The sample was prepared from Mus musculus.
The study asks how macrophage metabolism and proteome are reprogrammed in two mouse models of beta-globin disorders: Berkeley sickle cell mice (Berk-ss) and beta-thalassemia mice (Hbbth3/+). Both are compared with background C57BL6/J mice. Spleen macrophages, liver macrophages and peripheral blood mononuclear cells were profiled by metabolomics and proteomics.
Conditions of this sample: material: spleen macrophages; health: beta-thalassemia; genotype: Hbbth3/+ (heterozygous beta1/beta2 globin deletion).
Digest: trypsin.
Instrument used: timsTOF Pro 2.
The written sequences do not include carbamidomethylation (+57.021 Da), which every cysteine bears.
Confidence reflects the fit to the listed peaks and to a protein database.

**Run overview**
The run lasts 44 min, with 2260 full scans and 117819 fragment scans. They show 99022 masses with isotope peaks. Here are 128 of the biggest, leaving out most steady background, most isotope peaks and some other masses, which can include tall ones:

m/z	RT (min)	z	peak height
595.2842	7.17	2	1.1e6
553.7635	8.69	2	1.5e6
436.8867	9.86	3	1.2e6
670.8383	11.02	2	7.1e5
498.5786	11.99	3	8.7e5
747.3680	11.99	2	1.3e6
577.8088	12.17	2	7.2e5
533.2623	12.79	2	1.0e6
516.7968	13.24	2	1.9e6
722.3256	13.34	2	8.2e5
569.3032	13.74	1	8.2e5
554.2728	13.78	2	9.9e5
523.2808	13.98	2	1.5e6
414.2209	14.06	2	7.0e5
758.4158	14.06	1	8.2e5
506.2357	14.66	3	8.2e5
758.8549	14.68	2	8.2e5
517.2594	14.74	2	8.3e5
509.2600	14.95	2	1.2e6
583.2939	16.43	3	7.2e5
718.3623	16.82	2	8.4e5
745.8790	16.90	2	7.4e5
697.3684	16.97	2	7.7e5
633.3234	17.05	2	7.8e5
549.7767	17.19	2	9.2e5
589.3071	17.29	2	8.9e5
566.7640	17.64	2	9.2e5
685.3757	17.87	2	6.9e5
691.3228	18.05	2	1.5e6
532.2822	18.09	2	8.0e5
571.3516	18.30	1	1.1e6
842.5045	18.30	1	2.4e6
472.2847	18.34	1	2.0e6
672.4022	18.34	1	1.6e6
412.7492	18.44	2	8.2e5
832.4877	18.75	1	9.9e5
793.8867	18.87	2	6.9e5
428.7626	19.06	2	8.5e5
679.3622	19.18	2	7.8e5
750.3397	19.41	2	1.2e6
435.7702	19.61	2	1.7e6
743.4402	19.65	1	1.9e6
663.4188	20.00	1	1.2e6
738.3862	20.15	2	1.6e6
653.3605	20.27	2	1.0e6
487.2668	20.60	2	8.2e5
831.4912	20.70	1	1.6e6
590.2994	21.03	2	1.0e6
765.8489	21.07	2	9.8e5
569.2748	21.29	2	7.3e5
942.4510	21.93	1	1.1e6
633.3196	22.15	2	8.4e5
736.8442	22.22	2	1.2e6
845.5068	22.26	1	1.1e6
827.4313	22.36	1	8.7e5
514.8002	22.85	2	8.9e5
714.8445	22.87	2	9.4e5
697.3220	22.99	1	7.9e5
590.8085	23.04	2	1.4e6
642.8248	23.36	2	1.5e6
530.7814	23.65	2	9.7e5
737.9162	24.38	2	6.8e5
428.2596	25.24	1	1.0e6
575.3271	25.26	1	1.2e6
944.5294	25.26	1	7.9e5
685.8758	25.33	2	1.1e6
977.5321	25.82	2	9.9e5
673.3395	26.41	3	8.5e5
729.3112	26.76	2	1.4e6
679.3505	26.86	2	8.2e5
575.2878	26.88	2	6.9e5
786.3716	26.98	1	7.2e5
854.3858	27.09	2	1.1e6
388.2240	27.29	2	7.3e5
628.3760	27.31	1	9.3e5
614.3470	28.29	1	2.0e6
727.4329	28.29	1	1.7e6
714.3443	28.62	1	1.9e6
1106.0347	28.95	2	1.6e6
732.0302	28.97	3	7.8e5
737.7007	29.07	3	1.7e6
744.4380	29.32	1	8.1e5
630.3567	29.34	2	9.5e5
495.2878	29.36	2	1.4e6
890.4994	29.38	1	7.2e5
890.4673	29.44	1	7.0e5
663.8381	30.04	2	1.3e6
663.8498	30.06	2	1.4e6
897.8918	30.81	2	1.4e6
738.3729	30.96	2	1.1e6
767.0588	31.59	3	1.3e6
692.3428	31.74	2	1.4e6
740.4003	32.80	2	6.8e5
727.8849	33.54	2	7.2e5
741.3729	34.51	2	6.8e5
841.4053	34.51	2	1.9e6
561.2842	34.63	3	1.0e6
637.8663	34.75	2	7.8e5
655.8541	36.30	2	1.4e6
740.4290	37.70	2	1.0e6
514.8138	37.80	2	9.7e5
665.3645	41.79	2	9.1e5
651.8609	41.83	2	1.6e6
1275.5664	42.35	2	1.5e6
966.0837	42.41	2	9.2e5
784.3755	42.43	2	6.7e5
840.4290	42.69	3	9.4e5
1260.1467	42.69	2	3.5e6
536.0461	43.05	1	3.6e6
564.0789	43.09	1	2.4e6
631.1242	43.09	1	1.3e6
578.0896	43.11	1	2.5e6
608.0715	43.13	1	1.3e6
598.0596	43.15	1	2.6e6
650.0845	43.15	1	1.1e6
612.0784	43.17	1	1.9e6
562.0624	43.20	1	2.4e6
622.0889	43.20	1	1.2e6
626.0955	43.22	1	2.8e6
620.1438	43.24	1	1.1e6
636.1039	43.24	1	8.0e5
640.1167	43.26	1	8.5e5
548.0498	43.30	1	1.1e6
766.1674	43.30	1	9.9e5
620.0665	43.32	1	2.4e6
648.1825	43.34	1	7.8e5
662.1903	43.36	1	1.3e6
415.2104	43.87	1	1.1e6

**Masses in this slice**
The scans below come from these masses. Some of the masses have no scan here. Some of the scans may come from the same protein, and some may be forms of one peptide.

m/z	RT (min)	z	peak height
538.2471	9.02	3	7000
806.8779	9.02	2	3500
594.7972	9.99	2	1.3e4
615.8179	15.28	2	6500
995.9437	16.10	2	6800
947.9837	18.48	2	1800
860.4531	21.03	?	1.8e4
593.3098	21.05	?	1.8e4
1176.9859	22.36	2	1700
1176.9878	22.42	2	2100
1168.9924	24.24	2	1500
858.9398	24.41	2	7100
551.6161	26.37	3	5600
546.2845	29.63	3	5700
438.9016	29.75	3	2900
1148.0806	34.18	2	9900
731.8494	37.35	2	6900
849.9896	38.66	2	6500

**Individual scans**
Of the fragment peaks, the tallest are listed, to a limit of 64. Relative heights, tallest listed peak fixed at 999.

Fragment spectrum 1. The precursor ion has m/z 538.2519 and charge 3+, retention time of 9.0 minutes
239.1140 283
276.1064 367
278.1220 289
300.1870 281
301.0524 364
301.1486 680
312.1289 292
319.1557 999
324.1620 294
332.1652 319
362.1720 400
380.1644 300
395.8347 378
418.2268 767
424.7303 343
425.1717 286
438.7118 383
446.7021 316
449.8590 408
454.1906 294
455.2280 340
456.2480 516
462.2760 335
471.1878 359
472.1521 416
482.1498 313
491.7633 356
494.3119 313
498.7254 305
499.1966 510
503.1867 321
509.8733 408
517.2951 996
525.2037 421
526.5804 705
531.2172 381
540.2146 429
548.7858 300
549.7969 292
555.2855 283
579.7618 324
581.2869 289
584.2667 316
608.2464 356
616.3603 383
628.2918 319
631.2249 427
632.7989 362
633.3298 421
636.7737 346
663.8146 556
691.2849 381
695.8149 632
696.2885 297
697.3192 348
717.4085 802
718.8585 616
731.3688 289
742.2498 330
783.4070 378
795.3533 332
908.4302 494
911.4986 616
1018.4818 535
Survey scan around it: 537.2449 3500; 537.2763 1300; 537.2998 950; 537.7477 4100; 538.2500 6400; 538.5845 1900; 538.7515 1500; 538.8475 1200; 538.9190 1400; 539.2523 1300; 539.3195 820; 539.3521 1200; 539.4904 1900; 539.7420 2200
Leading candidate: CQGGNNAGHTVVVDGK
Conf.: 0.99
Protein: Adenylosuccinate synthetase isozyme 1 (Adss1, P28650)
Assignments:
  300.1870 int. TVV
  301.1486 y3-H2O
  319.1557 y3
  380.1644 int. NAGH
  418.2268 y4
  456.2480 y9++
  491.7633 y10++
  499.1966 b10++
  517.2951 y5
  540.2146 b11-NH3++
  548.7858 y11++
  616.3603 y6
  631.2249 b6
  717.4085 y7
  742.2498 b8-NH3
  911.4986 y9

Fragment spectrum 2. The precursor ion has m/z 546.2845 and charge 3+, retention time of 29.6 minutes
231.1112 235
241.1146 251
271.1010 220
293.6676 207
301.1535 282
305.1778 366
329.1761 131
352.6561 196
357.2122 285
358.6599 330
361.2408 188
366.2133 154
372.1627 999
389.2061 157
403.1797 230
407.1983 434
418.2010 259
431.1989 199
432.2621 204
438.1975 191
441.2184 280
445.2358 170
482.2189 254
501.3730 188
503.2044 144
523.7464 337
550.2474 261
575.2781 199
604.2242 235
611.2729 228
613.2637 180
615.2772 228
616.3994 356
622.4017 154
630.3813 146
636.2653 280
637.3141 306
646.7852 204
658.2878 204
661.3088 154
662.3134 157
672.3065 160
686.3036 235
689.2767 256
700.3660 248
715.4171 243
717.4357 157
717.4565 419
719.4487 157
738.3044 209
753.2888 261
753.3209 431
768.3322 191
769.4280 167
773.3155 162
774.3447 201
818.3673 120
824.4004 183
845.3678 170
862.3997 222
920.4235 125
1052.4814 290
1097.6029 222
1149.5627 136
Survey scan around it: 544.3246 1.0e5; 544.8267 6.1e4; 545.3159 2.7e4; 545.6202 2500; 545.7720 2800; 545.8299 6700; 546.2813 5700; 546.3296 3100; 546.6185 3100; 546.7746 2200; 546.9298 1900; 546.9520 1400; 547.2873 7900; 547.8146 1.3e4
Leading candidate: YAHMVNGFTALALTK
Conf.: 0.90
Protein: Adenylosuccinate synthetase isozyme 1 (Adss1, P28650)
Assignments:
  358.6599 b6++
  361.2408 y3
  372.1627 b3
  503.2044 b4
  616.3994 y6
  717.4565 y7
  920.4235 b8

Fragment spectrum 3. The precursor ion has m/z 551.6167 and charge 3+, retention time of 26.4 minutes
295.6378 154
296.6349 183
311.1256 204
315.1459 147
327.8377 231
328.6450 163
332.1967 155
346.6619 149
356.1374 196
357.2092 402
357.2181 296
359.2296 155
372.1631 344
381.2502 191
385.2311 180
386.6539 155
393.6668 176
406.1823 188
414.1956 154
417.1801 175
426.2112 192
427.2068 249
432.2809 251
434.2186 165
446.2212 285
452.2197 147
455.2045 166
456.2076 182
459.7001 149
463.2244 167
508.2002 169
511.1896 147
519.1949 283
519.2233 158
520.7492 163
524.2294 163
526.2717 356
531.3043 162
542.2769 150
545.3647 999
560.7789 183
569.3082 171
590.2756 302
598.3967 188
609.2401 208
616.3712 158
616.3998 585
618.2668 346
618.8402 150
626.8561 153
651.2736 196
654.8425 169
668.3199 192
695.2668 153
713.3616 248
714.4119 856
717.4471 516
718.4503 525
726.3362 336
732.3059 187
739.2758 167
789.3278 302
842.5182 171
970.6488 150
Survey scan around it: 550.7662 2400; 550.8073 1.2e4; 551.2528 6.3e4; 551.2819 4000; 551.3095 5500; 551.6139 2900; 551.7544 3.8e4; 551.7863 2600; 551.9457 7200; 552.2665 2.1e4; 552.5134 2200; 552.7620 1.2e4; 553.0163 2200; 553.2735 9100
Relative to scan 2, this peptide measures about 16.00 Da heavier. The peaks in common include that scan's b3, y6 and y7. Shifted by that mass: that scan's b4 to 519.1949.
Leading candidate: YAHM[Oxidation]VNGFTALALTK
Conf.: 0.99
Protein: Adenylosuccinate synthetase isozyme 1 (Adss1, P28650)
Assignments:
  356.1374 int. AHM[Oxidation]
  357.2092 int. TALA
  359.2296 y7++
  372.1631 b3
  386.6539 b7-NH3++
  432.2809 y4
  455.2045 b4-CH4SO
  459.7001 b8-H2O++
  519.1949 b4
  519.2233 b9++
  545.3647 y5
  590.2756 a5
  598.3967 y6-H2O
  616.3998 y6
  618.2668 b5
  717.4471 y7
  732.3059 b6
  789.3278 b7

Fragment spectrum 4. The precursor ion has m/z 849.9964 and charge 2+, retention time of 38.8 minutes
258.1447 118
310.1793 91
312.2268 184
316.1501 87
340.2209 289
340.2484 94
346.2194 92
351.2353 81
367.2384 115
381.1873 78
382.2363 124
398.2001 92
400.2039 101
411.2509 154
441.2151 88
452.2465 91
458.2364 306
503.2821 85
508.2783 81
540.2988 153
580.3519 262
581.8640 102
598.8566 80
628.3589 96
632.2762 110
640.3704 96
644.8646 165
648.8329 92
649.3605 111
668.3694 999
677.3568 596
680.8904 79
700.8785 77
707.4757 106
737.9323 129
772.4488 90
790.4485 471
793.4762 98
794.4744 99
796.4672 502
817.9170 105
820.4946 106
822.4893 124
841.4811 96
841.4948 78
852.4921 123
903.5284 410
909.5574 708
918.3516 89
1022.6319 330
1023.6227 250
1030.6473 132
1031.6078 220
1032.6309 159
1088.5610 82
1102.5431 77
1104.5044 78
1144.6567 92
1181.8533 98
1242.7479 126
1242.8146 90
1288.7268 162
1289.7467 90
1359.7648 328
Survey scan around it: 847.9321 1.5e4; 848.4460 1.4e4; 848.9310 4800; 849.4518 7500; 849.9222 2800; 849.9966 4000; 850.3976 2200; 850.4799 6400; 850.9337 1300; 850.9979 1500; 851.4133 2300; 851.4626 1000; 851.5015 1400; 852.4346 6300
Leading candidate: [Acetyl]-ALLAEHLLKPLPADR
Conf.: 0.99
Protein: Glycolipid transfer protein (Gltp, Q9JL62)
Assignments:
  312.2268 a3
  340.2209 b3
  441.2151 y4-NH3
  458.2364 y4
  540.2988 b5
  580.3519 y10++
  644.8646 y11++
  649.3605 a6
  668.3694 y6
  677.3568 b6
  772.4488 b7-H2O
  790.4485 b7
  793.4762 y14++
  796.4672 y7
  841.4811 precursor-NH3++
  903.5284 b8
  909.5574 y8
  1022.6319 y9
  1031.6078 b9
  1288.7268 y11
  1359.7648 y12

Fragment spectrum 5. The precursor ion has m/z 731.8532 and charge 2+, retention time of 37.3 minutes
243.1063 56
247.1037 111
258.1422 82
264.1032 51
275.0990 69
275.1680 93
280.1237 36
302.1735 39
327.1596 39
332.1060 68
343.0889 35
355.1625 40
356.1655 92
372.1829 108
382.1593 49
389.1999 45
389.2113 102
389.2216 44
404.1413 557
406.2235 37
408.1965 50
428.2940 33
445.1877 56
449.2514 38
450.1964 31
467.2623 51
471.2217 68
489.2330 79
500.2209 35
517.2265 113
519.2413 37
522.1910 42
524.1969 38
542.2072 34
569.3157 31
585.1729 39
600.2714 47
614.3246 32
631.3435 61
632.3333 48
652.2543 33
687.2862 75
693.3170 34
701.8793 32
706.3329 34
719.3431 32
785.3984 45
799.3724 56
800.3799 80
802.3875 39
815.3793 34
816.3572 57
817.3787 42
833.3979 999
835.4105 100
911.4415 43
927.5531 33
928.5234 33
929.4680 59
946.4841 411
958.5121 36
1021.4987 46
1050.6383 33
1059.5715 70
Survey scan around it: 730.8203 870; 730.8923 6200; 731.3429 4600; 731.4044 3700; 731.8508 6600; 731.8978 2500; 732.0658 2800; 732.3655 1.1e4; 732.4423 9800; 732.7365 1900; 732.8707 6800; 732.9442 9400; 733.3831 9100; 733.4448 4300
Leading candidate: [Glu->pyro-Glu]-EYELLSDELNQK
Conf.: 0.75
Runners-up: anything else (0.25)
Protein: Kinesin-1 heavy chain (Kif5b, Q61768), if the peptide is right
Assignments:
  243.1063 int. NQ
  247.1037 a2
  258.1422 y2-NH3
  275.0990 b2
  275.1680 y2
  332.1060 int. SDE
  372.1829 y3-NH3
  389.2113 y3
  404.1413 b3
  408.1965 y7-H2O++
  445.1877 int. LSDE
  489.2330 a4
  517.2265 b4
  614.3246 y5-NH3
  631.3435 y5
  815.3793 y7-H2O
  816.3572 y7-NH3
  833.3979 y7
  929.4680 y8-NH3
  946.4841 y8
  1059.5715 y9

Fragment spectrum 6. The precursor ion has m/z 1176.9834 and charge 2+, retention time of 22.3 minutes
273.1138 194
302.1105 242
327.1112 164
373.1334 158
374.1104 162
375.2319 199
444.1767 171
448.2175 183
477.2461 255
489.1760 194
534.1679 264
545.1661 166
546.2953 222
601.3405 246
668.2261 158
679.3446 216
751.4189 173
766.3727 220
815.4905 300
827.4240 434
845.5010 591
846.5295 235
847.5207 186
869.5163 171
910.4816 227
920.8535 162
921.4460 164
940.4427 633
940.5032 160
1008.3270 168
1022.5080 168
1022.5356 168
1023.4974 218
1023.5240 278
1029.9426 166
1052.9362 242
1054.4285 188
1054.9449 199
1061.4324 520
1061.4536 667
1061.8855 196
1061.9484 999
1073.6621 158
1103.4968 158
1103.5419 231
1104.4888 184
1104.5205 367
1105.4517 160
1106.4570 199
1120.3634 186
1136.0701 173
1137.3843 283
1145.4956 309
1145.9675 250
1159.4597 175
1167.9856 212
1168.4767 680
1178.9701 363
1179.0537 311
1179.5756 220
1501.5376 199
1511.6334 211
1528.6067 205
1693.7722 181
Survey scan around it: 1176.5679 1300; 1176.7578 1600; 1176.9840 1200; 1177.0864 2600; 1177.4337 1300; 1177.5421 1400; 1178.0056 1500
Leading candidate: SGSPCM[Oxidation]EENELYSSSTTGLCK
Conf.: 0.90
Protein: Docking protein 2 (Dok2, O70469)
Assignments:
  373.1334 int. EEN
  477.2461 y4
  489.1760 b5
  534.1679 int. PCM[Oxidation]E
  679.3446 y6
  766.3727 y7
  940.4427 y9
  1008.3270 b9
  1052.9362 y18-NH3++
  1061.4324 y18++
  1103.4968 y10
  1120.3634 b10-NH3
  1137.3843 b10
  1167.9856 precursor-H2O++
  1168.4767 precursor-NH3++

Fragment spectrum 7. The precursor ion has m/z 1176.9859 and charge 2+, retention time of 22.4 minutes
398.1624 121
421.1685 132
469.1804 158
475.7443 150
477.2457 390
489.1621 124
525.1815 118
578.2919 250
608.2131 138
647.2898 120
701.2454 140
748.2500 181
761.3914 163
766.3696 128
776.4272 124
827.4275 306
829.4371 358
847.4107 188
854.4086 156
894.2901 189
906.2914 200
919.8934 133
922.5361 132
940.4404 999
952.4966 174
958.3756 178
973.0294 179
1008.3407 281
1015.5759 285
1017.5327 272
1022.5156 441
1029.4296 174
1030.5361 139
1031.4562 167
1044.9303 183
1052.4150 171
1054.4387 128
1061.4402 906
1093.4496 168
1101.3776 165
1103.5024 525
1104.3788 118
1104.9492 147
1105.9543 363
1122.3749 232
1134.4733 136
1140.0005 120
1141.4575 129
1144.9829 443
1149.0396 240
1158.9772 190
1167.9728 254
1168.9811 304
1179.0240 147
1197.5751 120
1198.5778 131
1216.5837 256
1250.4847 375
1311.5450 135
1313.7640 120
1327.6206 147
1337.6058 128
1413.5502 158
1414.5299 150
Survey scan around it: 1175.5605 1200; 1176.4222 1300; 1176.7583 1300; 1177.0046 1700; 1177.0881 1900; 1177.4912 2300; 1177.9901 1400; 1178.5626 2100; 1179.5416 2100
The same precursor as scan 6 and at about the same time. The peaks in common include that scan's b9, y4, y7, y9, y10 and y18++.
Leading candidate: SGSPCM[Oxidation]EENELYSSSTTGLCK
Conf.: 0.99
Protein: Docking protein 2 (Dok2, O70469)
Assignments:
  477.2457 y4
  578.2919 y5
  766.3696 y7
  894.2901 b8
  940.4404 y9
  1008.3407 b9
  1061.4402 y18++
  1103.5024 y10
  1104.9492 y19++
  1144.9829 precursor-CH4SO++
  1167.9728 precursor-H2O++
  1198.5778 y11-H2O
  1216.5837 y11
  1250.4847 b11
  1327.6206 y12-H2O
  1413.5502 b12

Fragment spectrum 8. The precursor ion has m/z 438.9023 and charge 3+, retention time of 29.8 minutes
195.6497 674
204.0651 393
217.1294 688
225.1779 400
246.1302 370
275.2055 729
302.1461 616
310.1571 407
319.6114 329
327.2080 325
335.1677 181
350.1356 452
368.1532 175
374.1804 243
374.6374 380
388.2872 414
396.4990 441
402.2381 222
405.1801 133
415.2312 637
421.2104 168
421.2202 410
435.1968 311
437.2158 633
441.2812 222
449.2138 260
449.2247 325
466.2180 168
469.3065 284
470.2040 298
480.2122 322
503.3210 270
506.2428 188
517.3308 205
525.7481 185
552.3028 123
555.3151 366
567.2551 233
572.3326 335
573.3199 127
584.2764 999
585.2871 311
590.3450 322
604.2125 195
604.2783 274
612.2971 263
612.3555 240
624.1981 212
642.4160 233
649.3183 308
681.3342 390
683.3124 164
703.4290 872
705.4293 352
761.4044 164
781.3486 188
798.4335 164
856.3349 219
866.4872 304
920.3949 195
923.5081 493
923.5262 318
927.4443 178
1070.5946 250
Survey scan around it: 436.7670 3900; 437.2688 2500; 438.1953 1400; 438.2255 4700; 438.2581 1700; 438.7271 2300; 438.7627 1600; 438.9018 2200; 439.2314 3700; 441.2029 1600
Leading candidate: no confident match

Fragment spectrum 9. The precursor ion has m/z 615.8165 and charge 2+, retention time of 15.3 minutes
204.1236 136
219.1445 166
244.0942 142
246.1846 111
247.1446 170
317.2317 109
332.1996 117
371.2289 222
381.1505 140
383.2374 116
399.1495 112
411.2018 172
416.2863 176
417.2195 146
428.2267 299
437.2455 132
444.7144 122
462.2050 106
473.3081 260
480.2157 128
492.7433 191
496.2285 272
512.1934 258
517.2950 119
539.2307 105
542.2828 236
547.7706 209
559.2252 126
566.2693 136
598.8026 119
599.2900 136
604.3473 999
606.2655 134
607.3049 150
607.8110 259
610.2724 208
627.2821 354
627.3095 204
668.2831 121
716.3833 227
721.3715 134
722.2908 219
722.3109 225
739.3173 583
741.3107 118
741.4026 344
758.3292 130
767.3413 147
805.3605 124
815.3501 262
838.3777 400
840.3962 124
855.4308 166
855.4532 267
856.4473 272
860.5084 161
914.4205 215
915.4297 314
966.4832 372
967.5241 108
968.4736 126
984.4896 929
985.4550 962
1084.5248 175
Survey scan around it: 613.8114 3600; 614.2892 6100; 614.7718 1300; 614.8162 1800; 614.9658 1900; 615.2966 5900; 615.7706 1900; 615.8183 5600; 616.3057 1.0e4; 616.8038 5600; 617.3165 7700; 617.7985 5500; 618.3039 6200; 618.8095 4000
Leading candidate: FVENHMGVAVK
Conf.: 0.99
Protein: Adenylosuccinate synthetase isozyme 1 (Adss1, P28650)
Assignments:
  244.0942 int. EN
  246.1846 y2
  247.1446 b2
  381.1505 int. ENH
  416.2863 y4
  428.2267 y8++
  473.3081 y5
  492.7433 y9++
  512.1934 int. ENHM
  542.2828 y10++
  599.2900 a5
  604.3473 y6
  607.3049 precursor-NH3++
  610.2724 b5-NH3
  627.2821 b5
  741.3107 b6-NH3
  741.4026 y7
  758.3292 b6
  815.3501 b7
  855.4532 y8
  914.4205 b8
  966.4832 y9-H2O
  984.4896 y9
  985.4550 b9
  1084.5248 b10

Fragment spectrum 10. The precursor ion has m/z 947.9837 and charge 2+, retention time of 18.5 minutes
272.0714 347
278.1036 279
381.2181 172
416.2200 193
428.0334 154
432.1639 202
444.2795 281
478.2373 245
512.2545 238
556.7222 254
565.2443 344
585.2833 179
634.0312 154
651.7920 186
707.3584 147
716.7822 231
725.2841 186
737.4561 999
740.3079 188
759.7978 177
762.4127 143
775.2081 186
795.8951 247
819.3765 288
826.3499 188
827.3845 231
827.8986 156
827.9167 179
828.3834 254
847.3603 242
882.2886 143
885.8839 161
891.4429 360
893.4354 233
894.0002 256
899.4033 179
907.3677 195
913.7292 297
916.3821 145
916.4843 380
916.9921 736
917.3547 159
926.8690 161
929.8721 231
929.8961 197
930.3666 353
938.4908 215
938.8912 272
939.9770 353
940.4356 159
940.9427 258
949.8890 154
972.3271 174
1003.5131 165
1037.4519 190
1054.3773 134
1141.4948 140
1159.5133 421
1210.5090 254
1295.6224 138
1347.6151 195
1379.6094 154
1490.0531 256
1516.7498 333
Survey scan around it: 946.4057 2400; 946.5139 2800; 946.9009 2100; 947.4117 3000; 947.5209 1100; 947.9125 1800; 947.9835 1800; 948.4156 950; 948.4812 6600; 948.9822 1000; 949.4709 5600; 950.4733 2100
Leading candidate: LKPQENGM[Oxidation]EDPPVSLPK
Conf.: 0.90
Protein: Nucleolar protein 56 (Nop56, Q9D6Z1)
Assignments:
  444.2795 y4
  737.4561 y7
  827.3845 y15++
  891.4429 y16++
  1141.4948 b10-NH3

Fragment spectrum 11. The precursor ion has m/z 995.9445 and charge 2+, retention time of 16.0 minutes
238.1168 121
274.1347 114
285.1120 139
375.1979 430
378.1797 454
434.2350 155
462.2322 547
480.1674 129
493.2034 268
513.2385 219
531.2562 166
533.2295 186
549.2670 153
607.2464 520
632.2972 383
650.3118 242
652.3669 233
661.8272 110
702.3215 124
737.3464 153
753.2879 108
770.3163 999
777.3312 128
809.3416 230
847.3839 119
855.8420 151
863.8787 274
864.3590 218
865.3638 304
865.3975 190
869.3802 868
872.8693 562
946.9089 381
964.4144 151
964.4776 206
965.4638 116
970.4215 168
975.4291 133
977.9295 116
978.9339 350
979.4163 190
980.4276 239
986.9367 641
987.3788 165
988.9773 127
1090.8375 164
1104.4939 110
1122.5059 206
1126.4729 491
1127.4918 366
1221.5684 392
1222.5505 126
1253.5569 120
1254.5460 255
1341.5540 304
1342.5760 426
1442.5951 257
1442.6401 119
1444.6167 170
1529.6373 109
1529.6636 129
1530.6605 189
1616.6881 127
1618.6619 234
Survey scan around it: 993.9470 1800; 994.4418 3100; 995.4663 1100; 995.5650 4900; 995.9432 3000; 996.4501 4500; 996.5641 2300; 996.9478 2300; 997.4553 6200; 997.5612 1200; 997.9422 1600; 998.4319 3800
Leading candidate: VFQSSTSQEQVYNDCAK
Conf.: 0.99
Protein: Kinesin-1 heavy chain (Kif5b, Q61768)
Assignments:
  375.1979 b3
  378.1797 y3
  434.2350 a4
  462.2322 b4
  493.2034 y4
  531.2562 b5-H2O
  549.2670 b5
  607.2464 y5
  632.2972 b6-H2O
  650.3118 b6
  737.3464 b7
  753.2879 y6-NH3
  770.3163 y6
  847.3839 b8-H2O
  863.8787 y15-H2O++
  864.3590 y15-NH3++
  865.3975 b8
  869.3802 y7
  872.8693 y15++
  979.4163 y8-H2O
  980.4276 y8-NH3
  986.9367 precursor-H2O++
  1104.4939 b10-H2O
  1122.5059 b10
  1126.4729 y9
  1221.5684 b11
  1254.5460 y10
  1341.5540 y11
  1442.6401 y12
  1529.6636 y13
  1530.6605 y13 isotope
  1616.6881 y14

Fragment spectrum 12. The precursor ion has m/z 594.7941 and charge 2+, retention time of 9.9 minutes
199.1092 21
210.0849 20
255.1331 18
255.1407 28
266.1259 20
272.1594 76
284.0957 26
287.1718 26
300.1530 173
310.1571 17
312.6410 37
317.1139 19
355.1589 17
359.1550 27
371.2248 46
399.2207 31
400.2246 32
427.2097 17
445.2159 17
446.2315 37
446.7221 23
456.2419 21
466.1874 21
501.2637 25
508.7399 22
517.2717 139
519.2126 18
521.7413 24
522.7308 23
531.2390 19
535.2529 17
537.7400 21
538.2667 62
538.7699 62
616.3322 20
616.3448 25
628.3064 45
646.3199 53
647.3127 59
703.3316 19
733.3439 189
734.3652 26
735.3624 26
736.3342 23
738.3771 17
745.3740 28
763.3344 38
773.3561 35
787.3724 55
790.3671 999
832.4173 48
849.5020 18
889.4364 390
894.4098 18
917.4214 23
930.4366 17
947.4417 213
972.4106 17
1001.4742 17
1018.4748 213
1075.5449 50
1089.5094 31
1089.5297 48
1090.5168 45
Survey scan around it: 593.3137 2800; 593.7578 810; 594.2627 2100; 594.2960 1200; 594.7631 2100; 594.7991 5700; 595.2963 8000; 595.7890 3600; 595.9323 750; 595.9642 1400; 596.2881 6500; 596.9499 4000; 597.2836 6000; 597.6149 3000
Leading candidate: VAEVGSEASSPR
Conf.: 0.99
Protein: Docking protein 2 (Dok2, O70469)
Assignments:
  255.1407 y2-NH3
  272.1594 a3
  300.1530 b3
  371.2248 a4
  399.2207 b4
  445.2159 y9++
  446.2315 y4
  456.2419 b5
  517.2717 y5
  628.3064 y6-H2O
  646.3199 y6
  733.3439 y7
  790.3671 y8
  889.4364 y9
  917.4214 b10
  1018.4748 y10
  1089.5094 y11

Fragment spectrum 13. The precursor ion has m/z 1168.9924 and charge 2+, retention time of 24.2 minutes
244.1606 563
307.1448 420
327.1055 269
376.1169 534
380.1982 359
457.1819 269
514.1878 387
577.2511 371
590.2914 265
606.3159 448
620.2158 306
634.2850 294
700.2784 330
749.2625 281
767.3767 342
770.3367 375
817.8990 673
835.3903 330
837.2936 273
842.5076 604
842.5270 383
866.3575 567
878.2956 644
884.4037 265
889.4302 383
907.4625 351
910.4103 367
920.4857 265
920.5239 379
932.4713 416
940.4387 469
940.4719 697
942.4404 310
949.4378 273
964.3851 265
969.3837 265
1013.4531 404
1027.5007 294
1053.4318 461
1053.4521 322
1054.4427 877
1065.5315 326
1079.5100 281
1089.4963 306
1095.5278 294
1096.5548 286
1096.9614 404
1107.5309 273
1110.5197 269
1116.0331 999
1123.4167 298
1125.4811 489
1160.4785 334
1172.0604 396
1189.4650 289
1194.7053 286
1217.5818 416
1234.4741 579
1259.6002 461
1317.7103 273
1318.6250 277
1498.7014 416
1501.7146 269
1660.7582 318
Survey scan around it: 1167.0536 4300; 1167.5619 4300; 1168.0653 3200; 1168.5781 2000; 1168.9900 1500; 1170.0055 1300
Compared with scan 7, the neutral mass is about 15.99 Da lighter. Recurring here: that scan's y9. Moved by the same mass, divided by the ion's charge: scan 7's b8 to 878.2956, b11 to 1234.4741, y18++ to 1053.4521, y19++ to 1096.9614.
Leading candidate: SGSPCMEENELYSSSTTGLCK
Conf.: 0.90
Protein: Docking protein 2 (Dok2, O70469)
Assignments:
  307.1448 y2
  620.2158 b6
  749.2625 b7
  835.3903 y8-H2O
  878.2956 b8
  940.4387 y9
  1053.4521 y18++
  1096.9614 y19++
  1125.4811 y20++
  1160.4785 precursor-NH3++
  1234.4741 b11

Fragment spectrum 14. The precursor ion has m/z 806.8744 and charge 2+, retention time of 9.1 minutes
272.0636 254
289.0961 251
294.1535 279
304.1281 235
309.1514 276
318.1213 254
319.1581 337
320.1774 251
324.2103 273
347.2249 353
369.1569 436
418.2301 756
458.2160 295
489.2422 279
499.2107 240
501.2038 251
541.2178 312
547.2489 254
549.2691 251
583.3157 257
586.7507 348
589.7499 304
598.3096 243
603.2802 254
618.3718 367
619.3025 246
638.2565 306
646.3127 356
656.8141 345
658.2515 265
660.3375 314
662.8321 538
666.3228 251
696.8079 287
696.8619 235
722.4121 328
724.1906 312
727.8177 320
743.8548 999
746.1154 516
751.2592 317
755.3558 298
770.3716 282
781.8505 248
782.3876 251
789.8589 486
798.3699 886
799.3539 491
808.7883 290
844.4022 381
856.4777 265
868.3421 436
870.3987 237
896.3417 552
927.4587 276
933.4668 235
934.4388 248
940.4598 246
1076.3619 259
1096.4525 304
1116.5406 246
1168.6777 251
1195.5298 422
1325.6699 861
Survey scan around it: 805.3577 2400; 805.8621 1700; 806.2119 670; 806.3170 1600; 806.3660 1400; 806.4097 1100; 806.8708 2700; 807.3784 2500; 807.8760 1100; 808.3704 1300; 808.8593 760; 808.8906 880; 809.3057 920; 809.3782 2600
Leading candidate: CQGGNNAGHTVVVDGK
Conf.: 0.90
Protein: Adenylosuccinate synthetase isozyme 1 (Adss1, P28650)
Assignments:
  289.0961 b2
  318.1213 a3
  319.1581 y3
  418.2301 y4
  589.7499 b12-NH3++
  662.8321 y14++
  696.8079 b14-NH3++
  798.3699 precursor-NH3++
  868.3421 a9
  896.3417 b9
  1096.4525 b11
  1195.5298 b12

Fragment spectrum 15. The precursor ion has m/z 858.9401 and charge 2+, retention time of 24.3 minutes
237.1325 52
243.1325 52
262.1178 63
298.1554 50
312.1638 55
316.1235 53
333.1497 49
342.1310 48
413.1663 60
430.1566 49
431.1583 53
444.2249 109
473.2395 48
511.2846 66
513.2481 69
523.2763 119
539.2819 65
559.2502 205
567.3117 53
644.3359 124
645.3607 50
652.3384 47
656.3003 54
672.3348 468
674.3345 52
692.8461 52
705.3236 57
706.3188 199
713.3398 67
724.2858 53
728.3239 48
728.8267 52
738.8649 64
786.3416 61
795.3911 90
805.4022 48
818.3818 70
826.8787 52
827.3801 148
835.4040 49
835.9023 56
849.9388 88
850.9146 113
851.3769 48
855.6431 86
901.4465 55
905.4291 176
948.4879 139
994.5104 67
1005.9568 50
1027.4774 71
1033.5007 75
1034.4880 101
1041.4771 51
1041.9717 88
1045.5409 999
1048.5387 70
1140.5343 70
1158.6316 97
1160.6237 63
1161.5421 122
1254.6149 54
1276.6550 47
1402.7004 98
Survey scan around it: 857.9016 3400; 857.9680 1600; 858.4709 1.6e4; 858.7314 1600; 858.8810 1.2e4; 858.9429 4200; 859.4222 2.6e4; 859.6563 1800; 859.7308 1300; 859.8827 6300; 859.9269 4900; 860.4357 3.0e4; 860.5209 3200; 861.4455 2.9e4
Leading candidate: KWEDLPPQAQSYVR
Conf.: 0.99
Protein: Adenylosuccinate synthetase isozyme 1 (Adss1, P28650)
Assignments:
  298.1554 b2-NH3
  431.1583 int. WED
  444.2249 b3
  523.2763 y9++
  559.2502 b4
  644.3359 a5
  652.3384 y5
  672.3348 b5
  692.8461 y12-H2O++
  713.3398 b12-H2O++
  849.9388 precursor-H2O++
  948.4879 y8
  994.5104 b8
  1045.5409 y9
  1158.6316 y10
  1402.7004 y12

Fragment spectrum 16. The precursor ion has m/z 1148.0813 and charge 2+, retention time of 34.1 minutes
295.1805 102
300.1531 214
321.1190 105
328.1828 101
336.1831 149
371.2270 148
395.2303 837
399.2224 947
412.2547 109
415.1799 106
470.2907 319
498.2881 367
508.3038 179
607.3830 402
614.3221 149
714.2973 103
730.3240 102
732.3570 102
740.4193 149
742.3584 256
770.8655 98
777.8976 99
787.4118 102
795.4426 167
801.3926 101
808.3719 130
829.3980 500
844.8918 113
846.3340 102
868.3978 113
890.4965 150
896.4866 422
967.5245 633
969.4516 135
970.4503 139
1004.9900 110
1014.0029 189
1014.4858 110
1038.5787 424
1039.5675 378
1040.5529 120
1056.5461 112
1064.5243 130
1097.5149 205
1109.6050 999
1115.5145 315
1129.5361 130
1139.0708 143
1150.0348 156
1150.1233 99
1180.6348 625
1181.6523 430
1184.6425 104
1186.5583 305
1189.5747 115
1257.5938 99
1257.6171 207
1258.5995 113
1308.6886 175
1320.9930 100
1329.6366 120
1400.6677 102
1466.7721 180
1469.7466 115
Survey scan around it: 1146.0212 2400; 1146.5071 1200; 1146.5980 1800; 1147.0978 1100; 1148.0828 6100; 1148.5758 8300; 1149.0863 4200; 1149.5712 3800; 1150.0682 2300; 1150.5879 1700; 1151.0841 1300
Leading candidate: unknown

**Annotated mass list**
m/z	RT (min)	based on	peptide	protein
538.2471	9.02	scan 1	CQGGNNAGHTVVVDGK	Adss1
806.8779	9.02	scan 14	CQGGNNAGHTVVVDGK	Adss1
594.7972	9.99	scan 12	VAEVGSEASSPR	Dok2
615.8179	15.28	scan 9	FVENHMGVAVK	Adss1
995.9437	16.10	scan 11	VFQSSTSQEQVYNDCAK	Kif5b
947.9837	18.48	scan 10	LKPQENGM[Oxidation]EDPPVSLPK	Nop56
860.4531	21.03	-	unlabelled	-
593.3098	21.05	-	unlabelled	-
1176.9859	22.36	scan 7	SGSPCM[Oxidation]EENELYSSSTTGLCK	Dok2
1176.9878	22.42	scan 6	SGSPCM[Oxidation]EENELYSSSTTGLCK	Dok2
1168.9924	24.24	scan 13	SGSPCMEENELYSSSTTGLCK	Dok2
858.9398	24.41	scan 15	KWEDLPPQAQSYVR	Adss1
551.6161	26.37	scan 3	YAHM[Oxidation]VNGFTALALTK	Adss1
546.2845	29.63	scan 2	YAHMVNGFTALALTK	Adss1
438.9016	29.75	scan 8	unlabelled	-
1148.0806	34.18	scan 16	unlabelled	-
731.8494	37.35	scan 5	[Glu->pyro-Glu]-EYELLSDELNQK (uncertain)	Kif5b, if the peptide is right
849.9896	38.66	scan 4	[Acetyl]-ALLAEHLLKPLPADR	Gltp

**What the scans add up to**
- Scans 1, 2, 3, 9, 14 and 15: 4 peptides of Adenylosuccinate synthetase isozyme 1 (Adss1, P28650). These scans cover residues 63-78, 349-363 and 418-442 of its 457 residues.
- Scans 6, 7, 12 and 13: 2 peptides of Docking protein 2 (Dok2, O70469). These scans cover residues 71-82 and 131-151 of its 412 residues.